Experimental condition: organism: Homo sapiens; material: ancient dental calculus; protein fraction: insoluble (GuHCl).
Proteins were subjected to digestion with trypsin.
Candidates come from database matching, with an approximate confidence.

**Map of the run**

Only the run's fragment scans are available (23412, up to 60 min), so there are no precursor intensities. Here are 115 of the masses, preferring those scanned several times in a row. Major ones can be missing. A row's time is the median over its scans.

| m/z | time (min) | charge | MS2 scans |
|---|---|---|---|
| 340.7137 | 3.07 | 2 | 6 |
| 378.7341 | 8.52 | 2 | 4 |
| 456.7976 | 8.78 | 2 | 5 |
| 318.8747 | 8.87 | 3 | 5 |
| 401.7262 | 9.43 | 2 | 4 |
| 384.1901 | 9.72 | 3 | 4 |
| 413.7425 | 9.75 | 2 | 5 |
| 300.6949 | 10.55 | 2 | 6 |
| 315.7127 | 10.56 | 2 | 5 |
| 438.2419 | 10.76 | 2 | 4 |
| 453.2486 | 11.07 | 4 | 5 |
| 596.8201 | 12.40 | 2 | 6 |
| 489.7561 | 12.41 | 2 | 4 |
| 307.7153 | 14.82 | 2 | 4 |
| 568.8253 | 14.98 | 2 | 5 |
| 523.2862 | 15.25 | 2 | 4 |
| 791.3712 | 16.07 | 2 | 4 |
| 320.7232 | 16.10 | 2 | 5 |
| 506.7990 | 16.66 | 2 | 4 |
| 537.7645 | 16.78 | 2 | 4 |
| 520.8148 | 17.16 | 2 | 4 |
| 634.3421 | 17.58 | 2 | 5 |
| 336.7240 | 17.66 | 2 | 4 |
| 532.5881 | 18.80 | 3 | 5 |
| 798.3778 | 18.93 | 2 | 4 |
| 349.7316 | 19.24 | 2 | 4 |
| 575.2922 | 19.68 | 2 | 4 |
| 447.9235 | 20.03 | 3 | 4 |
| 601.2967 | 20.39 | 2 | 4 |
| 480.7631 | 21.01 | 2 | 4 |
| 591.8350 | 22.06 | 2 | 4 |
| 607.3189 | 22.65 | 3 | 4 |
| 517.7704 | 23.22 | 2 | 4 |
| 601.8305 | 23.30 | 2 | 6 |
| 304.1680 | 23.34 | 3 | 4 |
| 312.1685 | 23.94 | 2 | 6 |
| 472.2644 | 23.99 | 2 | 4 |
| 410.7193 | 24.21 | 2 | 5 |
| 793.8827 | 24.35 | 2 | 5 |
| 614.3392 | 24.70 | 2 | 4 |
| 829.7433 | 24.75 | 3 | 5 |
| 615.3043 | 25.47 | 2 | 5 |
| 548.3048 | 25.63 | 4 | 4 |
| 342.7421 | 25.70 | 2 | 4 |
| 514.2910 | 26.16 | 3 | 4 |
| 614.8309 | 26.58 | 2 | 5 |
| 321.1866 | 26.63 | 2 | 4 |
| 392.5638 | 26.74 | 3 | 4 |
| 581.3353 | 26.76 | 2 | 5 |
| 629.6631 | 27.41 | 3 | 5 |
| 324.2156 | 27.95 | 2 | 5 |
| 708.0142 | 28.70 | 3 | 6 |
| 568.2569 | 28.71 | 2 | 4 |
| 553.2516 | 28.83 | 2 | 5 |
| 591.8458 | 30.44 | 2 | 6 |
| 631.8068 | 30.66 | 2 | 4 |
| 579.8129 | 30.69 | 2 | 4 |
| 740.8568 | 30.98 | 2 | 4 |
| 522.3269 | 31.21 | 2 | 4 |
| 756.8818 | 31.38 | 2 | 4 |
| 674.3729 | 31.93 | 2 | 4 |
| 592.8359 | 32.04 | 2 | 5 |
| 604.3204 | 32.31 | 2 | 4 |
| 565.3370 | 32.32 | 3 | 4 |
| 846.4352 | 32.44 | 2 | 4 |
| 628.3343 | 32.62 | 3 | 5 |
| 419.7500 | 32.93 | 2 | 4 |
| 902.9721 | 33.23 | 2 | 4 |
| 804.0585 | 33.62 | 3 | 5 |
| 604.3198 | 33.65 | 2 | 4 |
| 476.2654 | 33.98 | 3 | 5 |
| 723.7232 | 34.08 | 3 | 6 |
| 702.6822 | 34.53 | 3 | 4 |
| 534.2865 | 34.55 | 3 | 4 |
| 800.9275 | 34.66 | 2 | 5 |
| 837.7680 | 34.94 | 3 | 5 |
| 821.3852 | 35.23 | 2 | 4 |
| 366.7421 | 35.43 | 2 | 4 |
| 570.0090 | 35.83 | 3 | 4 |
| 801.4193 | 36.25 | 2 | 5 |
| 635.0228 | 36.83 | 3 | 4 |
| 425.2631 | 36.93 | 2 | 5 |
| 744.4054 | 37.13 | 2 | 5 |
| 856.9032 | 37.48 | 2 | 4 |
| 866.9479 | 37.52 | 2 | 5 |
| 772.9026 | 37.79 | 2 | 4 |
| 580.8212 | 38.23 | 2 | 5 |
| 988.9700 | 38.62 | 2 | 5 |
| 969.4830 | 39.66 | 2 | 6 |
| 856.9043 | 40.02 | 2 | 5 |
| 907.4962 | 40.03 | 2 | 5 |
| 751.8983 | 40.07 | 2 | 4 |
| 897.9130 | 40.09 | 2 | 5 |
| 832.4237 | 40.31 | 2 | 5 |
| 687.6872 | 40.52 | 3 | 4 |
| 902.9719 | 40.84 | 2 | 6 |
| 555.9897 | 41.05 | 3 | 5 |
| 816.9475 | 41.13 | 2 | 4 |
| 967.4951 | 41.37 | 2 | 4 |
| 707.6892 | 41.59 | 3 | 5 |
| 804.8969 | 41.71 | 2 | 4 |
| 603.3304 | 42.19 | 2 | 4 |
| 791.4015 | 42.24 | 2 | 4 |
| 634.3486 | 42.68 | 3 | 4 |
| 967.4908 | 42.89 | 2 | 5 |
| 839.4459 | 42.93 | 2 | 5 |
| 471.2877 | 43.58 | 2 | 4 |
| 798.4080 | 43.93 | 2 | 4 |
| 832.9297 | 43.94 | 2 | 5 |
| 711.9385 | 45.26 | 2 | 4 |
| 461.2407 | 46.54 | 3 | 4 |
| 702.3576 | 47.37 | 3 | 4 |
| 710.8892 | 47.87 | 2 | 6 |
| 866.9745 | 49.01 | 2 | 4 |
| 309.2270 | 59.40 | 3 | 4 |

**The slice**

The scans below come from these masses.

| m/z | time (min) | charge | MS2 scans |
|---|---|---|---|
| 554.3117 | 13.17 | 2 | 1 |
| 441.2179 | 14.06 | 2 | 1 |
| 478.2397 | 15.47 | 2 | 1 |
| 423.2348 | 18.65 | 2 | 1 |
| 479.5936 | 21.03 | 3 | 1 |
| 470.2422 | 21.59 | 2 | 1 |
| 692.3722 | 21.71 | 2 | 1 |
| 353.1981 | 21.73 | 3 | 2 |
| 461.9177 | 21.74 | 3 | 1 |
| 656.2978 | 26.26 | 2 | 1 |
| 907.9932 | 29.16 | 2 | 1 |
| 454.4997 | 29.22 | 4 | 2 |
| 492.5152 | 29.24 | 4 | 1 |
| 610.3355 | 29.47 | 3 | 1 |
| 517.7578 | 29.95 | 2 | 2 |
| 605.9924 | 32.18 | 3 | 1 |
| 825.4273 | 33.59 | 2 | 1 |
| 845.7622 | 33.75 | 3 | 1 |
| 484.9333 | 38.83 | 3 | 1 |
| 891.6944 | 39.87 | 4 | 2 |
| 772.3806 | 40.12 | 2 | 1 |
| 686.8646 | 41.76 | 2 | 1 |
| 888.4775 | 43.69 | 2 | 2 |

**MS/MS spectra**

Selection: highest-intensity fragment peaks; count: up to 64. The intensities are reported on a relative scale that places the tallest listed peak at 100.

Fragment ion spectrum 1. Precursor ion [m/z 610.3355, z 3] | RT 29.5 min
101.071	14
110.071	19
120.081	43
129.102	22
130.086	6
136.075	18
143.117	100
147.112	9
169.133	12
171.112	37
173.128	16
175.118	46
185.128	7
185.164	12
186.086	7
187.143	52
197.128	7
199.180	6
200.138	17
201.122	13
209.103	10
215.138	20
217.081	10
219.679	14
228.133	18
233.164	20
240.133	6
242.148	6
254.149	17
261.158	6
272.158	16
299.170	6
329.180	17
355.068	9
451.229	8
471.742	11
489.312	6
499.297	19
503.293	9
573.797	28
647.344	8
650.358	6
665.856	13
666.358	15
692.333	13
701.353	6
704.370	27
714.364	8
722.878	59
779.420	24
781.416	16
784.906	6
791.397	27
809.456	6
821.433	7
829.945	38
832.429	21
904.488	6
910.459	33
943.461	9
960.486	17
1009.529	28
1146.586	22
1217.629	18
Ranked matches:
#1 GITINIAHVEYETAK[+14.0157]R: probable
Assignments: 110.07 Imm-H | 136.08 Imm-Y | 143.12 a2 | 171.11 b2 | 175.12 y1 | 185.13 internal IA | 187.14 internal IT-CO | 197.13 internal IT-H2O | 200.14 internal IN-CO | 209.10 internal AH | 215.14 internal IT | 228.13 internal IN | 254.15 b3-H2O | 272.16 b3 | 299.17 internal NIA | 329.18 internal TIN | 489.31 y4 | 573.80 y9^2+ | 665.86 y11^2+ | 666.36 y11^2+ 13C | 714.36 y12-NH3^2+ | 722.88 y12^2+ | 779.42 y13^2+ | 781.42 y6 | 821.43 y14-NH3^2+ | 829.95 y14^2+ | 910.46 y7 | 1009.53 y8 | 1146.59 y9 | 1217.63 y10

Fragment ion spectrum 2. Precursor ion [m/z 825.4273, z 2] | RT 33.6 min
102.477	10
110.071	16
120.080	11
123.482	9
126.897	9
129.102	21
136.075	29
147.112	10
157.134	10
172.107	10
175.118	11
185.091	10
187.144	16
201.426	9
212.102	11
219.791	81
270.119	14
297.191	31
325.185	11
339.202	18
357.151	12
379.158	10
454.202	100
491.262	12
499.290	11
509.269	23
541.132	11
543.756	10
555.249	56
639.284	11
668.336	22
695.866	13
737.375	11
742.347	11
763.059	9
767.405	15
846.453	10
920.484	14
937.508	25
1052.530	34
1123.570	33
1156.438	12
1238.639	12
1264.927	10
Ranked matches:
#1 TTGPGLADGIVITPSHN: secure
Assignments: 110.07 Imm-H | 185.09 b2-H2O | 212.10 internal GPG | 270.12 y2 | 325.19 internal GPGL | 339.20 internal PGLA | 357.15 y3 | 454.20 y4 | 509.27 b6-H2O | 555.25 y5 | 668.34 y6 | 695.87 y14^2+ | 767.41 y7 | 920.48 y9-NH3 | 937.51 y9 | 1052.53 y10 | 1123.57 y11

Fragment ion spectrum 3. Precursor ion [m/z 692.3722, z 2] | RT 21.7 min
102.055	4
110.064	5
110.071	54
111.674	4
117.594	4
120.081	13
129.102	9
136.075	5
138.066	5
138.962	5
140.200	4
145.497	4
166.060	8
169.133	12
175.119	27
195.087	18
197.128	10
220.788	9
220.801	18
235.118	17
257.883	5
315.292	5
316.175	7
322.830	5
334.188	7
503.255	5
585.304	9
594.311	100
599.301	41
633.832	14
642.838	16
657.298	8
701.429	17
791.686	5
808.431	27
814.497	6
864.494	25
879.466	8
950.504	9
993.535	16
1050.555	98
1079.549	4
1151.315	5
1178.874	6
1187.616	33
Ranked matches:
#1 VPHGEYGIVTGVR: secure
Assignments: 102.06 Imm-E | 110.07 Imm-H | 136.08 Imm-Y | 169.13 a2 | 175.12 y1 | 195.09 internal HG | 197.13 b2 | 235.12 internal PH | 316.18 b3-H2O | 334.19 b3 | 585.30 y11-H2O^2+ | 594.31 y11^2+ | 633.83 y12-H2O^2+ | 642.84 y12^2+ | 701.43 y7 | 864.49 y8 | 993.54 y9 | 1050.56 y10 | 1187.62 y11

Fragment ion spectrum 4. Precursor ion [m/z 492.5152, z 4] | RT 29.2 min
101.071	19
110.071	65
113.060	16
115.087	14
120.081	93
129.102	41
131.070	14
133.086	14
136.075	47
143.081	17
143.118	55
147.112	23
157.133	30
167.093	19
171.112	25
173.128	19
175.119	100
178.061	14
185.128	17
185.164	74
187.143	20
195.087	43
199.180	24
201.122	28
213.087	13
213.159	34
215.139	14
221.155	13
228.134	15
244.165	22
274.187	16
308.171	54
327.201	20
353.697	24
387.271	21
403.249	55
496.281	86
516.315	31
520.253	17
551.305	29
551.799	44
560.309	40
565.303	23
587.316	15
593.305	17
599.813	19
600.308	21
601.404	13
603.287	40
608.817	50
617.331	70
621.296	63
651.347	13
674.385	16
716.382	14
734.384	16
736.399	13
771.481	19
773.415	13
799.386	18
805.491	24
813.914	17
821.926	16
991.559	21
Ranked matches:
#1 LGHPDTLNQGEFK[+14.0157]ELVR: probable
Assignments: 101.07 Imm-Q | 110.07 Imm-H | 120.08 Imm-F | 143.12 a2 | 167.09 internal GH-CO | 171.11 b2 | 175.12 y1 | 185.16 internal LV-CO | 187.14 internal TL-CO | 195.09 internal GH | 213.09 internal PD | 213.16 internal LV | 215.14 internal TL | 228.13 internal LN | 274.19 y2 | 308.17 b3 | 387.27 y3 | 403.25 y6^2+ | 496.28 y8^2+ | 516.32 y4 | 520.25 b5 | 551.31 y9-H2O^2+ | 551.80 y9-NH3^2+ | 560.31 y9^2+ | 593.31 a6 | 603.29 b6-H2O | 608.82 y10-NH3^2+ | 617.33 y10^2+ | 621.30 b6 | 734.38 b7 | 805.49 y6 | 821.93 y14-NH3^2+ | 991.56 y8

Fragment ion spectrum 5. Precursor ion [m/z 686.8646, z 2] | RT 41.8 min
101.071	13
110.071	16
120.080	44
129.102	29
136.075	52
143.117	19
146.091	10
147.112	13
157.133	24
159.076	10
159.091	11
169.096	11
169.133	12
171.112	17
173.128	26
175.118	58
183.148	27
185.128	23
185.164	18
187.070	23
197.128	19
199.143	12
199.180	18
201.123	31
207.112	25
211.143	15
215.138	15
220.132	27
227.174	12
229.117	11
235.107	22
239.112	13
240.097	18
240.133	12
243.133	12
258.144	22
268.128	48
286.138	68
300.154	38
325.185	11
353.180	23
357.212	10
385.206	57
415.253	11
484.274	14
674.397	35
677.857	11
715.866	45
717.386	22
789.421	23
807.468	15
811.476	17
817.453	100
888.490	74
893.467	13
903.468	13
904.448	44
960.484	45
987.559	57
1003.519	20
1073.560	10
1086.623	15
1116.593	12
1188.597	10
Ranked matches:
#1 QQLVDN[+0.9840]ALAPFR: secure
Assignments: 101.07 a1 | 120.08 Imm-F | 175.12 y1 | 239.11 b2-H2O | 240.10 b2-NH3 | 353.18 b3-NH3 | 674.40 y6 | 677.86 precursor-H2O^2+ | 789.42 y7 | 904.45 y8 | 1003.52 y9 | 1116.59 y10

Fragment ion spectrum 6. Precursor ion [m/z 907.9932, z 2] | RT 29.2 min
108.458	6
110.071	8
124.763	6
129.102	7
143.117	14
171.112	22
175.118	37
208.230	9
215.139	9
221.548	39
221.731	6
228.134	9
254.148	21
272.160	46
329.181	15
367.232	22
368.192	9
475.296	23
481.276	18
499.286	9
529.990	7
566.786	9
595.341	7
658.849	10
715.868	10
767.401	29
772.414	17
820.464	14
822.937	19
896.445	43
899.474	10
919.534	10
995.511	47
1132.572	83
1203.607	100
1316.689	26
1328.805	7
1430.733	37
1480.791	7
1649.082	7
Against scan 1, this peptide measures about 14.01 Da lighter. Recurring here: scan 1's b2, b3 and y1. Shifted by that mass: scan 1's y4 to 475.30, y6 to 767.40, y7 to 896.45, y8 to 995.51, y9 to 1132.57.
Ranked matches:
#1 GITINIAHVEYETAKR: secure
Assignments: 110.07 Imm-H | 143.12 a2 | 171.11 b2 | 175.12 y1 | 215.14 internal IT | 228.13 internal IN | 254.15 b3-H2O | 272.16 b3 | 329.18 internal TIN | 367.23 b4-H2O | 475.30 y4 | 481.28 b5-H2O | 499.29 b5 | 566.79 y9^2+ | 595.34 b6-NH3 | 658.85 y11^2+ | 715.87 y12^2+ | 767.40 y6 | 772.41 y13^2+ | 820.46 b8 | 822.94 y14^2+ | 896.45 y7 | 899.47 precursor-NH3^2+ | 919.53 b9 | 995.51 y8 | 1132.57 y9 | 1203.61 y10 | 1316.69 y11 | 1430.73 y12

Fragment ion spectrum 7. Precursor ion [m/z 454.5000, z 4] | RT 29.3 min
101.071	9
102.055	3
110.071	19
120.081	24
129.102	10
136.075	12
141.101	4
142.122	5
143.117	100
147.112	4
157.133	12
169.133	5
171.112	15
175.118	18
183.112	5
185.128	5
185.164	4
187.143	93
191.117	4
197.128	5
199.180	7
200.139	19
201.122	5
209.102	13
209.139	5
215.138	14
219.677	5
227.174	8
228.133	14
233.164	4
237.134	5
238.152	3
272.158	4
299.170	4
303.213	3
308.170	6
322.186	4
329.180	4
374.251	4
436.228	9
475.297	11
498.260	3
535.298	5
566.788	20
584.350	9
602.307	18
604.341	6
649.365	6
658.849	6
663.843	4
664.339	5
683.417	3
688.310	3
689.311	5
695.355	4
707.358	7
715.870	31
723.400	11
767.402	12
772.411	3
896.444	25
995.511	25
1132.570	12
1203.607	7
Same neutral mass as scan 6, at another charge and at about the same time. The peaks in common include scan 6's y7, y8, y9, y9^2+, y10, y11^2+, y12^2+ and y13^2+.
Ranked matches:
#1 GITINIAHVEYETAKR: secure
Assignments: 102.06 Imm-E | 110.07 Imm-H | 136.08 Imm-Y | 143.12 a2 | 157.13 internal IA-CO | 171.11 b2 | 175.12 y1 | 185.13 internal IA | 187.14 internal IT-CO | 197.13 internal IT-H2O | 200.14 internal AK | 209.10 internal AH | 209.14 internal HV-CO | 215.14 internal IT | 228.13 internal IN | 237.13 internal HV | 238.15 y4^2+ | 272.16 b3 | 299.17 internal NIA | 303.21 y2 | 308.17 internal AHV | 322.19 internal IAH | 329.18 internal TIN | 374.25 y3 | 436.23 internal NIAH | 475.30 y4 | 498.26 y8^2+ | 566.79 y9^2+ | 602.31 y10^2+ | 604.34 y5 | 658.85 y11^2+ | 707.36 y12-NH3^2+ | 715.87 y12^2+ | 767.40 y6 | 772.41 y13^2+ | 896.44 y7 | 995.51 y8 | 1132.57 y9 | 1203.61 y10

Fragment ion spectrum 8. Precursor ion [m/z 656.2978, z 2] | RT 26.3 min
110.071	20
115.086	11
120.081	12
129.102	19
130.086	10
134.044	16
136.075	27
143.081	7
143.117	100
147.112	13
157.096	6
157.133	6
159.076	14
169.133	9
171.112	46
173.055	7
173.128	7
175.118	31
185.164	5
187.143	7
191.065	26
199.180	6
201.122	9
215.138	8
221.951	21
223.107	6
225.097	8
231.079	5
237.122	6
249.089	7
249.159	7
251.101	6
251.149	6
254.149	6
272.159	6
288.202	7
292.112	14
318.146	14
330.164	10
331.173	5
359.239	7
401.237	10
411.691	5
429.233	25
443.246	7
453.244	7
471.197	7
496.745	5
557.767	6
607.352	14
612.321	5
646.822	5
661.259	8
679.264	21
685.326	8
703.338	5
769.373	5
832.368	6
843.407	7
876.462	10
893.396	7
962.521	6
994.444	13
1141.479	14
Ranked matches:
#1 GIM[+15.9949]TTIHSYTGD: secure
Assignments: 110.07 Imm-H | 134.04 y1 | 136.08 Imm-Y | 143.12 a2 | 159.08 internal TG | 171.11 b2 | 173.06 y2-H2O | 187.14 internal TI-CO | 191.07 y2 | 215.14 internal TI | 223.11 internal SY-CO | 225.10 internal HS | 231.08 internal M[+15.9949]T-H2O | 249.09 internal M[+15.9949]T | 251.10 internal SY | 251.15 internal IH | 254.15 b3-CH4SO | 292.11 y3 | 318.15 b3 | 453.24 internal TTIH | 661.26 y6-H2O | 679.26 y6 | 893.40 y8 | 994.44 y9 | 1141.48 y10

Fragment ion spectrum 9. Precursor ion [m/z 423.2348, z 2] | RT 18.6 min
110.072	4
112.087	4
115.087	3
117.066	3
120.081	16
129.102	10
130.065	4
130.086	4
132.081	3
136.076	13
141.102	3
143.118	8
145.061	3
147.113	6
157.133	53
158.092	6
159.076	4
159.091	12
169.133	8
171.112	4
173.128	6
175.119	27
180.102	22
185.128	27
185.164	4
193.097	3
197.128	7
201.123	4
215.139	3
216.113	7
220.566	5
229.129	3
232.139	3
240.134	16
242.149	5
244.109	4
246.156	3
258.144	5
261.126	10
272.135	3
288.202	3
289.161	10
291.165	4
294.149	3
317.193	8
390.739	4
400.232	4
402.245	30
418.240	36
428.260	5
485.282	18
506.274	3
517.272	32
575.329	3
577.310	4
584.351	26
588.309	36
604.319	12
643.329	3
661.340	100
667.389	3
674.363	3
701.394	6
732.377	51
Ranked matches:
#1 LAGWTAAR: secure
Assignments: 112.09 Imm-R-NH3 | 157.13 a2 | 158.09 y1-NH3 | 159.09 Imm-W | 175.12 y1 | 185.13 b2 | 216.11 internal GW-CO | 229.13 y2-NH3 | 242.15 b3 | 244.11 internal GW | 246.16 y2 | 294.15 y5-NH3^2+ | 317.19 y3 | 400.23 y4-H2O | 418.24 y4 | 604.32 y5 | 643.33 y6-H2O | 661.34 y6 | 732.38 y7

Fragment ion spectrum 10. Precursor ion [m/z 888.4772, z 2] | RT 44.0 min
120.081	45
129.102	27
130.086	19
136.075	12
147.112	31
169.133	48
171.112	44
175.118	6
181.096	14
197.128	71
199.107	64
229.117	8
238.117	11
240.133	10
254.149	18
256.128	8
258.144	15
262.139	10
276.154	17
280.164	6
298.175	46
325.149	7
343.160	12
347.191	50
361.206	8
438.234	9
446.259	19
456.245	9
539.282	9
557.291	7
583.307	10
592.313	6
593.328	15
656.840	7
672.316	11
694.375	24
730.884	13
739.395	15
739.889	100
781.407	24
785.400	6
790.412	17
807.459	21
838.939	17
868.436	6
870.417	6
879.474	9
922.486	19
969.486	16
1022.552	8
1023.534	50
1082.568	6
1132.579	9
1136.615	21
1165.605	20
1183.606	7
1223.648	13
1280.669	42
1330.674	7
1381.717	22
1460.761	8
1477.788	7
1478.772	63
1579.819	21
Ranked matches:
#1 VPTPTGSLTDLTFVAEK: secure
Assignments: 120.08 Imm-F | 129.10 y1-H2O | 130.09 y1-NH3 | 147.11 y1 | 169.13 a2 | 171.11 internal VA | 181.10 internal PT-H2O | 197.13 b2 | 199.11 internal PT | 229.12 internal DL | 238.12 internal PTG-H2O | 256.13 internal PTG | 258.14 y2-H2O | 276.15 y2 | 280.16 b3-H2O | 298.18 b3 | 343.16 internal PTGS | 347.19 y3 | 446.26 y4 | 456.25 internal PTGSL | 557.29 internal PTGSLT | 593.33 y5 | 694.38 y6 | 730.88 y14-H2O^2+ | 739.89 y14^2+ | 781.41 y15-H2O^2+ | 790.41 y15^2+ | 807.46 y7 | 838.94 y16^2+ | 879.47 precursor-H2O^2+ | 922.49 y8 | 969.49 b10 | 1023.53 y9 | 1082.57 b11 | 1136.62 y10 | 1165.61 b12-H2O | 1223.65 y11 | 1280.67 y12 | 1330.67 b13 | 1381.72 y13 | 1460.76 y14-H2O | 1478.77 y14 | 1579.82 y15

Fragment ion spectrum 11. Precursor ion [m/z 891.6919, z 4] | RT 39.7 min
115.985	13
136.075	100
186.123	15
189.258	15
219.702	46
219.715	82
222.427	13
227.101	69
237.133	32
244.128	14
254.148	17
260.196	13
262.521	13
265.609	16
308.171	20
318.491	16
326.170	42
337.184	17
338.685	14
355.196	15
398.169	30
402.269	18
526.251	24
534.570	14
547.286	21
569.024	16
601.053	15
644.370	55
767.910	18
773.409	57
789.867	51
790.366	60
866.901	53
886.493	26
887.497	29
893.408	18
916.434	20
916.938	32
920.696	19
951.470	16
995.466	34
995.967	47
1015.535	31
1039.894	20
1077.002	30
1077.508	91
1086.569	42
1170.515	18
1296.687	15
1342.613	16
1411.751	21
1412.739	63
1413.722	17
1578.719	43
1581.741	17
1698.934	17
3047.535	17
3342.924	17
Ranked matches: unknown

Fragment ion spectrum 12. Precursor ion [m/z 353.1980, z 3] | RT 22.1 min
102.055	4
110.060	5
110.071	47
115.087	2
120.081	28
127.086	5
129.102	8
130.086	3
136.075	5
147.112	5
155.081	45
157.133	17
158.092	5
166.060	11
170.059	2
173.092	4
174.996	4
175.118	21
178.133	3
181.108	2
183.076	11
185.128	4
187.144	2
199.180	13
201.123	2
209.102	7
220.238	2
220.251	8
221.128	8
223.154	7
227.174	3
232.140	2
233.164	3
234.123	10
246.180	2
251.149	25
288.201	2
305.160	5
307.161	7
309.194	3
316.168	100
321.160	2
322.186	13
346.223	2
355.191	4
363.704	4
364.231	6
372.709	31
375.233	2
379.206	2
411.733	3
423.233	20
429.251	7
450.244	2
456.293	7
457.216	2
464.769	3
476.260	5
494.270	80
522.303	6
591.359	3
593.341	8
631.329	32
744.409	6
Ranked matches:
#1 EALLHATFR: secure
Assignments: 102.06 a1 | 110.07 Imm-H | 120.08 Imm-F | 157.13 internal AL-CO | 158.09 y1-NH3 | 173.09 a2 | 175.12 y1 | 181.11 internal HA-CO | 183.08 b2-H2O | 185.13 internal AL | 199.18 internal LL-CO | 209.10 internal HA | 223.15 internal LH-CO | 227.17 internal LL | 251.15 internal LH | 305.16 y2-NH3 | 307.16 y5-H2O^2+ | 316.17 y5^2+ | 322.19 y2 | 363.70 y6-H2O^2+ | 364.23 internal LLH | 372.71 y6^2+ | 423.23 y3 | 429.25 y7^2+ | 457.22 internal HATF | 464.77 y8^2+ | 476.26 y4-H2O | 494.27 y4 | 631.33 y5 | 744.41 y6

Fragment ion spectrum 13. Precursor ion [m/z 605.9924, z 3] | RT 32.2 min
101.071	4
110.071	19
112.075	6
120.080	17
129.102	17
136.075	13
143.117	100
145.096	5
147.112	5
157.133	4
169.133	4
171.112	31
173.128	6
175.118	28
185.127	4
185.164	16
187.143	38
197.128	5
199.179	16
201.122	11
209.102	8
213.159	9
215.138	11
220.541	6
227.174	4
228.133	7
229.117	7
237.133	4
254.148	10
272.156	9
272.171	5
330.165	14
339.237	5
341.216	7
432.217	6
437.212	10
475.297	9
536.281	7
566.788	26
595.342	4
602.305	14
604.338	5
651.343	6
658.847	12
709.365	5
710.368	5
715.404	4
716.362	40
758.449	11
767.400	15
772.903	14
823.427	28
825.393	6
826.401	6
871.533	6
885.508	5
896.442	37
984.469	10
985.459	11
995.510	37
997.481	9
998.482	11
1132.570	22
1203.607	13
Compared with scan 6, this peptide measures about 0.98 Da heavier. The peaks in common include that scan's y4, y6, y7, y8, y9, y9^2+, y10 and y11^2+. Moved by the same mass, divided by the ion's charge: that scan's y12^2+ to 716.36, y13^2+ to 772.90, y14^2+ to 823.43.
Ranked matches:
#1 GITIN[+0.9840]IAHVEYETAKR: secure
Assignments: 110.07 Imm-H | 136.08 Imm-Y | 143.12 a2 | 157.13 internal IA-CO | 171.11 b2 | 175.12 y1 | 185.13 internal IA | 187.14 internal IT-CO | 197.13 internal IT-H2O | 201.12 internal IN[+0.9840]-CO | 209.10 internal AH | 215.14 internal IT | 229.12 internal IN[+0.9840] | 237.13 internal HV | 254.15 b3-H2O | 272.16 b3 | 330.17 internal TIN[+0.9840] | 437.21 internal N[+0.9840]IAH | 475.30 y4 | 566.79 y9^2+ | 595.34 b6-H2O | 602.31 y10^2+ | 604.34 y5 | 658.85 y11^2+ | 716.36 y12^2+ | 767.40 y6 | 772.90 y13^2+ | 823.43 y14^2+ | 896.44 y7 | 995.51 y8 | 1132.57 y9 | 1203.61 y10

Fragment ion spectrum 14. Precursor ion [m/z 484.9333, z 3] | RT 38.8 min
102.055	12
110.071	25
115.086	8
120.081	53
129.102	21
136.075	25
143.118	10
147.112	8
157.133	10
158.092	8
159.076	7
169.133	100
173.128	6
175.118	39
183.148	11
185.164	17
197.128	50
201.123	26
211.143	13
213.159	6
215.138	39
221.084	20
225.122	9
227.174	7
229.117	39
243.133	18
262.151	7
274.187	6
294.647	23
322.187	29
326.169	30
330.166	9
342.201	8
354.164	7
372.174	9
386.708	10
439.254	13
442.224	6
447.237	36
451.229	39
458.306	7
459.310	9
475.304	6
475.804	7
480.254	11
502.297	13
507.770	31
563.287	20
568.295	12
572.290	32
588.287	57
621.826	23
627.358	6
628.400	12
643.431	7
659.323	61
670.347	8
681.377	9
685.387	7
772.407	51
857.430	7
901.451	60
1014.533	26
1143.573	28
Ranked matches:
#1 IPVEIELAHEFR: secure
Assignments: 102.06 Imm-E | 110.07 Imm-H | 120.08 Imm-F | 158.09 y1-NH3 | 169.13 internal PV-CO | 175.12 y1 | 183.15 a2 | 197.13 internal PV | 201.12 internal VE-CO | 211.14 b2 | 215.14 internal EI-CO | 225.12 internal EI-H2O | 229.12 internal VE | 243.13 internal EI | 294.65 y4^2+ | 322.19 y2 | 326.17 internal PVE | 330.17 y5^2+ | 342.20 internal VEI | 354.16 internal EIE-H2O | 372.17 internal EIE | 386.71 y6^2+ | 439.25 b4 | 442.22 y7-H2O^2+ | 447.24 y11^3+ | 451.23 y3 | 507.77 y8^2+ | 563.29 y9-H2O^2+ | 568.30 internal PVEIE | 572.29 y9^2+ | 588.29 y4 | 621.83 y10^2+ | 659.32 y5 | 670.35 y11^2+ | 681.38 b6 | 772.41 y6 | 901.45 y7 | 1014.53 y8 | 1143.57 y9

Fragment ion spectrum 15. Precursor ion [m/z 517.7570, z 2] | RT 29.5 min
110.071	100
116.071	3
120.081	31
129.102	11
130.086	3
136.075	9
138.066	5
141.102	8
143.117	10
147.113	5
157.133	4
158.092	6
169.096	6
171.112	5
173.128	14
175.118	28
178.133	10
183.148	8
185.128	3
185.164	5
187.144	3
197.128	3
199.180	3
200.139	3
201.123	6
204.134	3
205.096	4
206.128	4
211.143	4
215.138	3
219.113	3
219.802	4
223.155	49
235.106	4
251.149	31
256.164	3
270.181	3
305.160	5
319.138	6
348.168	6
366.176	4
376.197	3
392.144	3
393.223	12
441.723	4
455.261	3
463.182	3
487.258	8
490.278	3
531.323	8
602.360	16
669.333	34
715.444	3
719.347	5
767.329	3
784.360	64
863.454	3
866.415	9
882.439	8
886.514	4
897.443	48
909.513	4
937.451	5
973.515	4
Ranked matches:
#1 HLDFEAFR: secure
Assignments: 110.07 Imm-H | 120.08 Imm-F | 158.09 y1-NH3 | 175.12 y1 | 219.11 internal AF | 223.16 a2 | 251.15 b2 | 305.16 y2-NH3 | 348.17 b3-H2O | 366.18 b3 | 376.20 y3-NH3 | 392.14 internal DFE | 393.22 y3 | 463.18 internal DFEA | 669.33 y5 | 767.33 y6-NH3 | 784.36 y6 | 897.44 y7

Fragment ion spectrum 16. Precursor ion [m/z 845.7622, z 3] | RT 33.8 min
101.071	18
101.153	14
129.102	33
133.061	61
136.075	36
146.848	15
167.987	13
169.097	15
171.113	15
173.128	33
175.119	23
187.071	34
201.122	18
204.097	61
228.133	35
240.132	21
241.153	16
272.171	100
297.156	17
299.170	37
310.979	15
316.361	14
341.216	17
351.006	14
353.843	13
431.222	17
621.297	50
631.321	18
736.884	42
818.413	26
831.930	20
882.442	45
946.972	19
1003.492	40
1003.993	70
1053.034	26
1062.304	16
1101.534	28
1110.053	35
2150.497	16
Ranked matches:
#1 KQVGESVARPAWYYQQNVGGLAN: probable
Assignments: 101.07 Imm-Q | 133.06 y1 | 136.08 Imm-Y | 169.10 internal PA | 171.11 internal VA | 187.07 y2-NH3 | 204.10 y2 | 228.13 internal QV | 240.13 b2-NH3 | 299.17 y3-H2O | 431.22 y5 | 736.88 b13^2+ | 818.41 b14^2+ | 882.44 b15^2+ | 1003.49 b17^2+ | 1003.99 b17^2+ 13C | 1053.03 b18^2+ | 1101.53 b20-NH3^2+ | 1110.05 b20^2+

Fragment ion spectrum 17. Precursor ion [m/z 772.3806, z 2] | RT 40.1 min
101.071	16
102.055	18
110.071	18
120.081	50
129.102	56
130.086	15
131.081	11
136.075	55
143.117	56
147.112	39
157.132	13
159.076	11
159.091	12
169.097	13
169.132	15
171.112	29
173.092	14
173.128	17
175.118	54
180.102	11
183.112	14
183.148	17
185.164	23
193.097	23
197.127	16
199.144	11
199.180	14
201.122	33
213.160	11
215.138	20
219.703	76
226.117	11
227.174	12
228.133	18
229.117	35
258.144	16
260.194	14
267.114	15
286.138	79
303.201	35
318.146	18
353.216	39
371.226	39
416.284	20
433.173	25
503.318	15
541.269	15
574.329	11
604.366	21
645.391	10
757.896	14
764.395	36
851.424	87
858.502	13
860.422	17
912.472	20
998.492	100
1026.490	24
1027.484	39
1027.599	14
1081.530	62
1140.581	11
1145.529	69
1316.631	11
Ranked matches:
#1 IDGIM[+15.9949]FSC[+57.0215]TSLGVK: uncertain
#2 IDGLM[+15.9949]FSC[+57.0215]TSLGVK: uncertain
Assignments (top candidate): 120.08 Imm-F | 129.10 y1-H2O | 130.09 y1-NH3 | 147.11 y1 | 201.12 a2 | 229.12 b2 | 258.14 a3 | 286.14 b3 | 303.20 y3 | 318.15 internal GIM[+15.9949] | 416.28 y4 | 433.17 internal DGIM[+15.9949] | 503.32 y5 | 604.37 y6 | 764.40 y7 | 851.42 y8 | 998.49 y9 | 1081.53 y10-CH4SO | 1145.53 y10

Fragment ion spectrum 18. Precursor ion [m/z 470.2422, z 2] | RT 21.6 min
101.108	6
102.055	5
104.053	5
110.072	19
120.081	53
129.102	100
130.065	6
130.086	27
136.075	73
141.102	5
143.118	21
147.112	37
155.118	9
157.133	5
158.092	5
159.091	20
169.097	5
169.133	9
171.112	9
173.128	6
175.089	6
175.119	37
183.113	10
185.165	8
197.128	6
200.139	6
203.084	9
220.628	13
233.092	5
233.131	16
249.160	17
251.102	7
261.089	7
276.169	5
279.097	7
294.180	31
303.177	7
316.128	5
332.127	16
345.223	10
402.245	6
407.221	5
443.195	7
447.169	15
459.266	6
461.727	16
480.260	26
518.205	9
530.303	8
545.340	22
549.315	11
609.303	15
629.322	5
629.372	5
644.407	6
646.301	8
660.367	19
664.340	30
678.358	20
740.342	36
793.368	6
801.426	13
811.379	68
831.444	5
Ranked matches:
#1 KAMEWFK: secure
Assignments: 101.11 a1 | 102.06 Imm-E | 104.05 Imm-M | 120.08 Imm-F | 129.10 y1-H2O | 130.09 y1-NH3 | 147.11 y1 | 159.09 Imm-W | 183.11 b2-NH3 | 200.14 b2 | 276.17 y2-H2O | 294.18 y2 | 332.13 internal AME | 443.20 b4-NH3 | 447.17 internal MEW | 461.73 precursor-NH3^2+ | 480.26 y3 | 518.21 internal AMEW | 609.30 y4 | 646.30 b5 | 740.34 y5 | 793.37 b6 | 811.38 y6

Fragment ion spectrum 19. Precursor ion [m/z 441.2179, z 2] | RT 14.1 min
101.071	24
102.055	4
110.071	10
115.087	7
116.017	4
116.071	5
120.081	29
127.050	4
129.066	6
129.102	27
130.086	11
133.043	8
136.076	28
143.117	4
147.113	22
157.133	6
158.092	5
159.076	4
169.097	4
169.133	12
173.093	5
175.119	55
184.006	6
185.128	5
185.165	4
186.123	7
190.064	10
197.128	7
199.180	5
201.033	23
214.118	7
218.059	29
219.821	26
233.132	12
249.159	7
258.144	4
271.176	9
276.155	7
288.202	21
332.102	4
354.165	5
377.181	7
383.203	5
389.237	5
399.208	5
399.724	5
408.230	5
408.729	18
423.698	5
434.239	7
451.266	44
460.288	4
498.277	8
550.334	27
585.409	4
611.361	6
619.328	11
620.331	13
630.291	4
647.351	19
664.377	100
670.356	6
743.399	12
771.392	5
Ranked matches:
#1 GC[+57.0215]NVYIR: secure
Assignments: 133.04 Imm-C(cam) | 136.08 Imm-Y | 158.09 y1-NH3 | 175.12 y1 | 186.12 internal NV-CO | 190.06 a2 | 214.12 internal NV | 218.06 b2 | 271.18 y2-NH3 | 288.20 y2 | 332.10 b3 | 377.18 internal NVY | 434.24 y3-NH3 | 451.27 y3 | 550.33 y4 | 647.35 y5-NH3 | 664.38 y5

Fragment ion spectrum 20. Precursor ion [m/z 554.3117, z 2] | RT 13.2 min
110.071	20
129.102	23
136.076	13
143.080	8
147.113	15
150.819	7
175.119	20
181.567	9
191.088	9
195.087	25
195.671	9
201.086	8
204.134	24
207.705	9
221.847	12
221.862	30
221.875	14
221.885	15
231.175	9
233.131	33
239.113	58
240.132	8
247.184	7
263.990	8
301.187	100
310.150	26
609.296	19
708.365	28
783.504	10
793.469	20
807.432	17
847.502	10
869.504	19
Ranked matches:
#1 THAIGQ[+0.9840]VVPGK: probable
Assignments: 110.07 Imm-H | 129.10 y1-H2O | 147.11 y1 | 204.13 y2 | 239.11 b2 | 301.19 y3 | 310.15 b3 | 609.30 b6 | 708.37 b7 | 807.43 b8 | 869.50 y9

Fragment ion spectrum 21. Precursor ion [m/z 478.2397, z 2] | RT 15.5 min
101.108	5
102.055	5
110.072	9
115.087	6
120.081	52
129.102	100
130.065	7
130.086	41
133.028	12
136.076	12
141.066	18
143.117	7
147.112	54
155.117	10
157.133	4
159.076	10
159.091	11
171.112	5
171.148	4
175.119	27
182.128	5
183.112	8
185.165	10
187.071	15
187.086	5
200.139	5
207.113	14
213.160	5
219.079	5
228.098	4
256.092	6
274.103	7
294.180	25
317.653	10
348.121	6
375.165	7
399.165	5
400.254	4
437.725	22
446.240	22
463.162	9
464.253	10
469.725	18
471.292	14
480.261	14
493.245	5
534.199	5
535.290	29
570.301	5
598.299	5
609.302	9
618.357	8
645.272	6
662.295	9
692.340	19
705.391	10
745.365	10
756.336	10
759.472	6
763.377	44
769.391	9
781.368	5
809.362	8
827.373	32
Relative to scan 18, this peptide measures about 16.00 Da heavier. Recurring here: scan 18's b2, y1, y2, y3 and y4. Moved by the same mass: scan 18's b5 to 662.30, b6 to 809.36, y5 to 756.34, y6 to 827.37.
Ranked matches:
#1 KAM[+15.9949]EWFK: secure
Assignments: 101.11 a1 | 102.06 Imm-E | 120.08 Imm-F | 129.10 y1-H2O | 130.09 y1-NH3 | 147.11 y1 | 159.09 Imm-W | 182.13 b2-H2O | 183.11 b2-NH3 | 200.14 b2 | 294.18 y2 | 348.12 internal AM[+15.9949]E | 446.24 precursor-CH4SO^2+ | 463.16 internal M[+15.9949]EW | 469.73 precursor-NH3^2+ | 480.26 y3 | 534.20 internal AM[+15.9949]EW | 598.30 b5-CH4SO | 609.30 y4 | 645.27 b5-NH3 | 662.30 b5 | 692.34 y5-CH4SO | 745.37 b6-CH4SO | 756.34 y5 | 763.38 y6-CH4SO | 781.37 a6 | 809.36 b6 | 827.37 y6

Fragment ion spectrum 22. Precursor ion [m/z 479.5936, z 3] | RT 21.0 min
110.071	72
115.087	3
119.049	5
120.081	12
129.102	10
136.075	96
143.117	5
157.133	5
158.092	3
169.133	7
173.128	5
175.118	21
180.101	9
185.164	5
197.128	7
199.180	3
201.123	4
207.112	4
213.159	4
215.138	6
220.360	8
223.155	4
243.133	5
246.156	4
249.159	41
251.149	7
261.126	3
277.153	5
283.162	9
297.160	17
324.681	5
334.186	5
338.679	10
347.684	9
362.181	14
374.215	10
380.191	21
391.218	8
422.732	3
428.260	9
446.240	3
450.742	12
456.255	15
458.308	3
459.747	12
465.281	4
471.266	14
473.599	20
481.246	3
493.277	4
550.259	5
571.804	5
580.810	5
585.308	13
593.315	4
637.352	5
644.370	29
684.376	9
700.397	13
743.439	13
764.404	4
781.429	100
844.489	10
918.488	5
Ranked matches:
#1 YIELHPVNPQAR: secure
Assignments: 110.07 Imm-H | 136.08 Imm-Y | 158.09 y1-NH3 | 169.13 internal PV-CO | 175.12 y1 | 197.13 internal PV | 215.14 internal IE-CO | 223.16 internal LH-CO | 243.13 internal IE | 246.16 y2 | 249.16 a2 | 251.15 internal LH | 277.15 b2 | 334.19 internal HPV | 362.18 internal ELH-H2O | 374.22 y3 | 380.19 internal ELH | 391.22 y7^2+ | 459.75 y8^2+ | 471.27 y4 | 493.28 internal IELH | 571.80 y10-H2O^2+ | 580.81 y10^2+ | 585.31 y5 | 637.35 y11^2+ | 684.38 y6 | 764.40 y7-NH3 | 781.43 y7 | 918.49 y8

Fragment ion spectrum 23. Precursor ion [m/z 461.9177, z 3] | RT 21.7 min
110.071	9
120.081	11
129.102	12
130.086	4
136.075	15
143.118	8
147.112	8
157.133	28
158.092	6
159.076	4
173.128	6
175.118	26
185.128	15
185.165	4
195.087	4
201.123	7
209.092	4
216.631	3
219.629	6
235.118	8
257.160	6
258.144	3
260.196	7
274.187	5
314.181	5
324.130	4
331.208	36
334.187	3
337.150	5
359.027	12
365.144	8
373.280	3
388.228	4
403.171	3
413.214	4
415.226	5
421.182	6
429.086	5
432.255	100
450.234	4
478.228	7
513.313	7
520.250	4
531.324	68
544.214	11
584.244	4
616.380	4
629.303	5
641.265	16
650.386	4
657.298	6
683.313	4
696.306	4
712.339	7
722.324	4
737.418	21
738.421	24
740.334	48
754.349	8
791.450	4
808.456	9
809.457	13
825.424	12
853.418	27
Ranked matches:
#1 VPHGEYGIVTGVR: secure
Assignments: 110.07 Imm-H | 136.08 Imm-Y | 158.09 y1-NH3 | 159.08 internal TG | 173.13 internal VT-CO | 175.12 y1 | 195.09 internal HG | 201.12 internal VT | 216.63 y4^2+ | 235.12 internal PH | 257.16 y2-NH3 | 258.14 internal VTG | 274.19 y2 | 314.18 y3-NH3 | 324.13 internal HGE | 331.21 y3 | 334.19 b3 | 415.23 y4-NH3 | 421.18 internal PHGE | 432.26 y4 | 513.31 y5-H2O | 520.25 b5 | 531.32 y5 | 584.24 internal PHGEY | 641.27 internal PHGEYG | 683.31 b6 | 712.34 a7 | 722.32 b7-H2O | 740.33 b7 | 825.42 a8 | 853.42 b8

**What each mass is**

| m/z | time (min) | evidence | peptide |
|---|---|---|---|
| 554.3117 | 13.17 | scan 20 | THAIGQ[+0.9840]VVPGK |
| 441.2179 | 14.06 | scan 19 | GC[+57.0215]NVYIR |
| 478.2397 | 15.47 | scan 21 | KAM[+15.9949]EWFK |
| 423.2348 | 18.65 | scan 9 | LAGWTAAR |
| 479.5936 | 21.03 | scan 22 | YIELHPVNPQAR |
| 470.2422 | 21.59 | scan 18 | KAMEWFK |
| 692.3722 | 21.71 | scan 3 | VPHGEYGIVTGVR |
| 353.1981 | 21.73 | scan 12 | EALLHATFR |
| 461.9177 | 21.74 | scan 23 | VPHGEYGIVTGVR |
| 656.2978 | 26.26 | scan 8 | GIM[+15.9949]TTIHSYTGD |
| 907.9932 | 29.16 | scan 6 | GITINIAHVEYETAKR |
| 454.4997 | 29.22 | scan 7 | GITINIAHVEYETAKR |
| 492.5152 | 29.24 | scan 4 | LGHPDTLNQGEFK[+14.0157]ELVR |
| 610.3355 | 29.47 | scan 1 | GITINIAHVEYETAK[+14.0157]R |
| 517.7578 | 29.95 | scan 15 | HLDFEAFR |
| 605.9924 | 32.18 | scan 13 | GITIN[+0.9840]IAHVEYETAKR |
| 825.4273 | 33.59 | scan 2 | TTGPGLADGIVITPSHN |
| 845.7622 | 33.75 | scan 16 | KQVGESVARPAWYYQQNVGGLAN |
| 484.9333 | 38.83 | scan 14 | IPVEIELAHEFR |
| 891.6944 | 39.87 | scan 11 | not assigned |
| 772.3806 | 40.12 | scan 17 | IDGIM[+15.9949]FSC[+57.0215]TSLGVK (I or L uncertain) |
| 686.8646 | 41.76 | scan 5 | QQLVDN[+0.9840]ALAPFR |
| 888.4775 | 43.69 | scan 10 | VPTPTGSLTDLTFVAEK |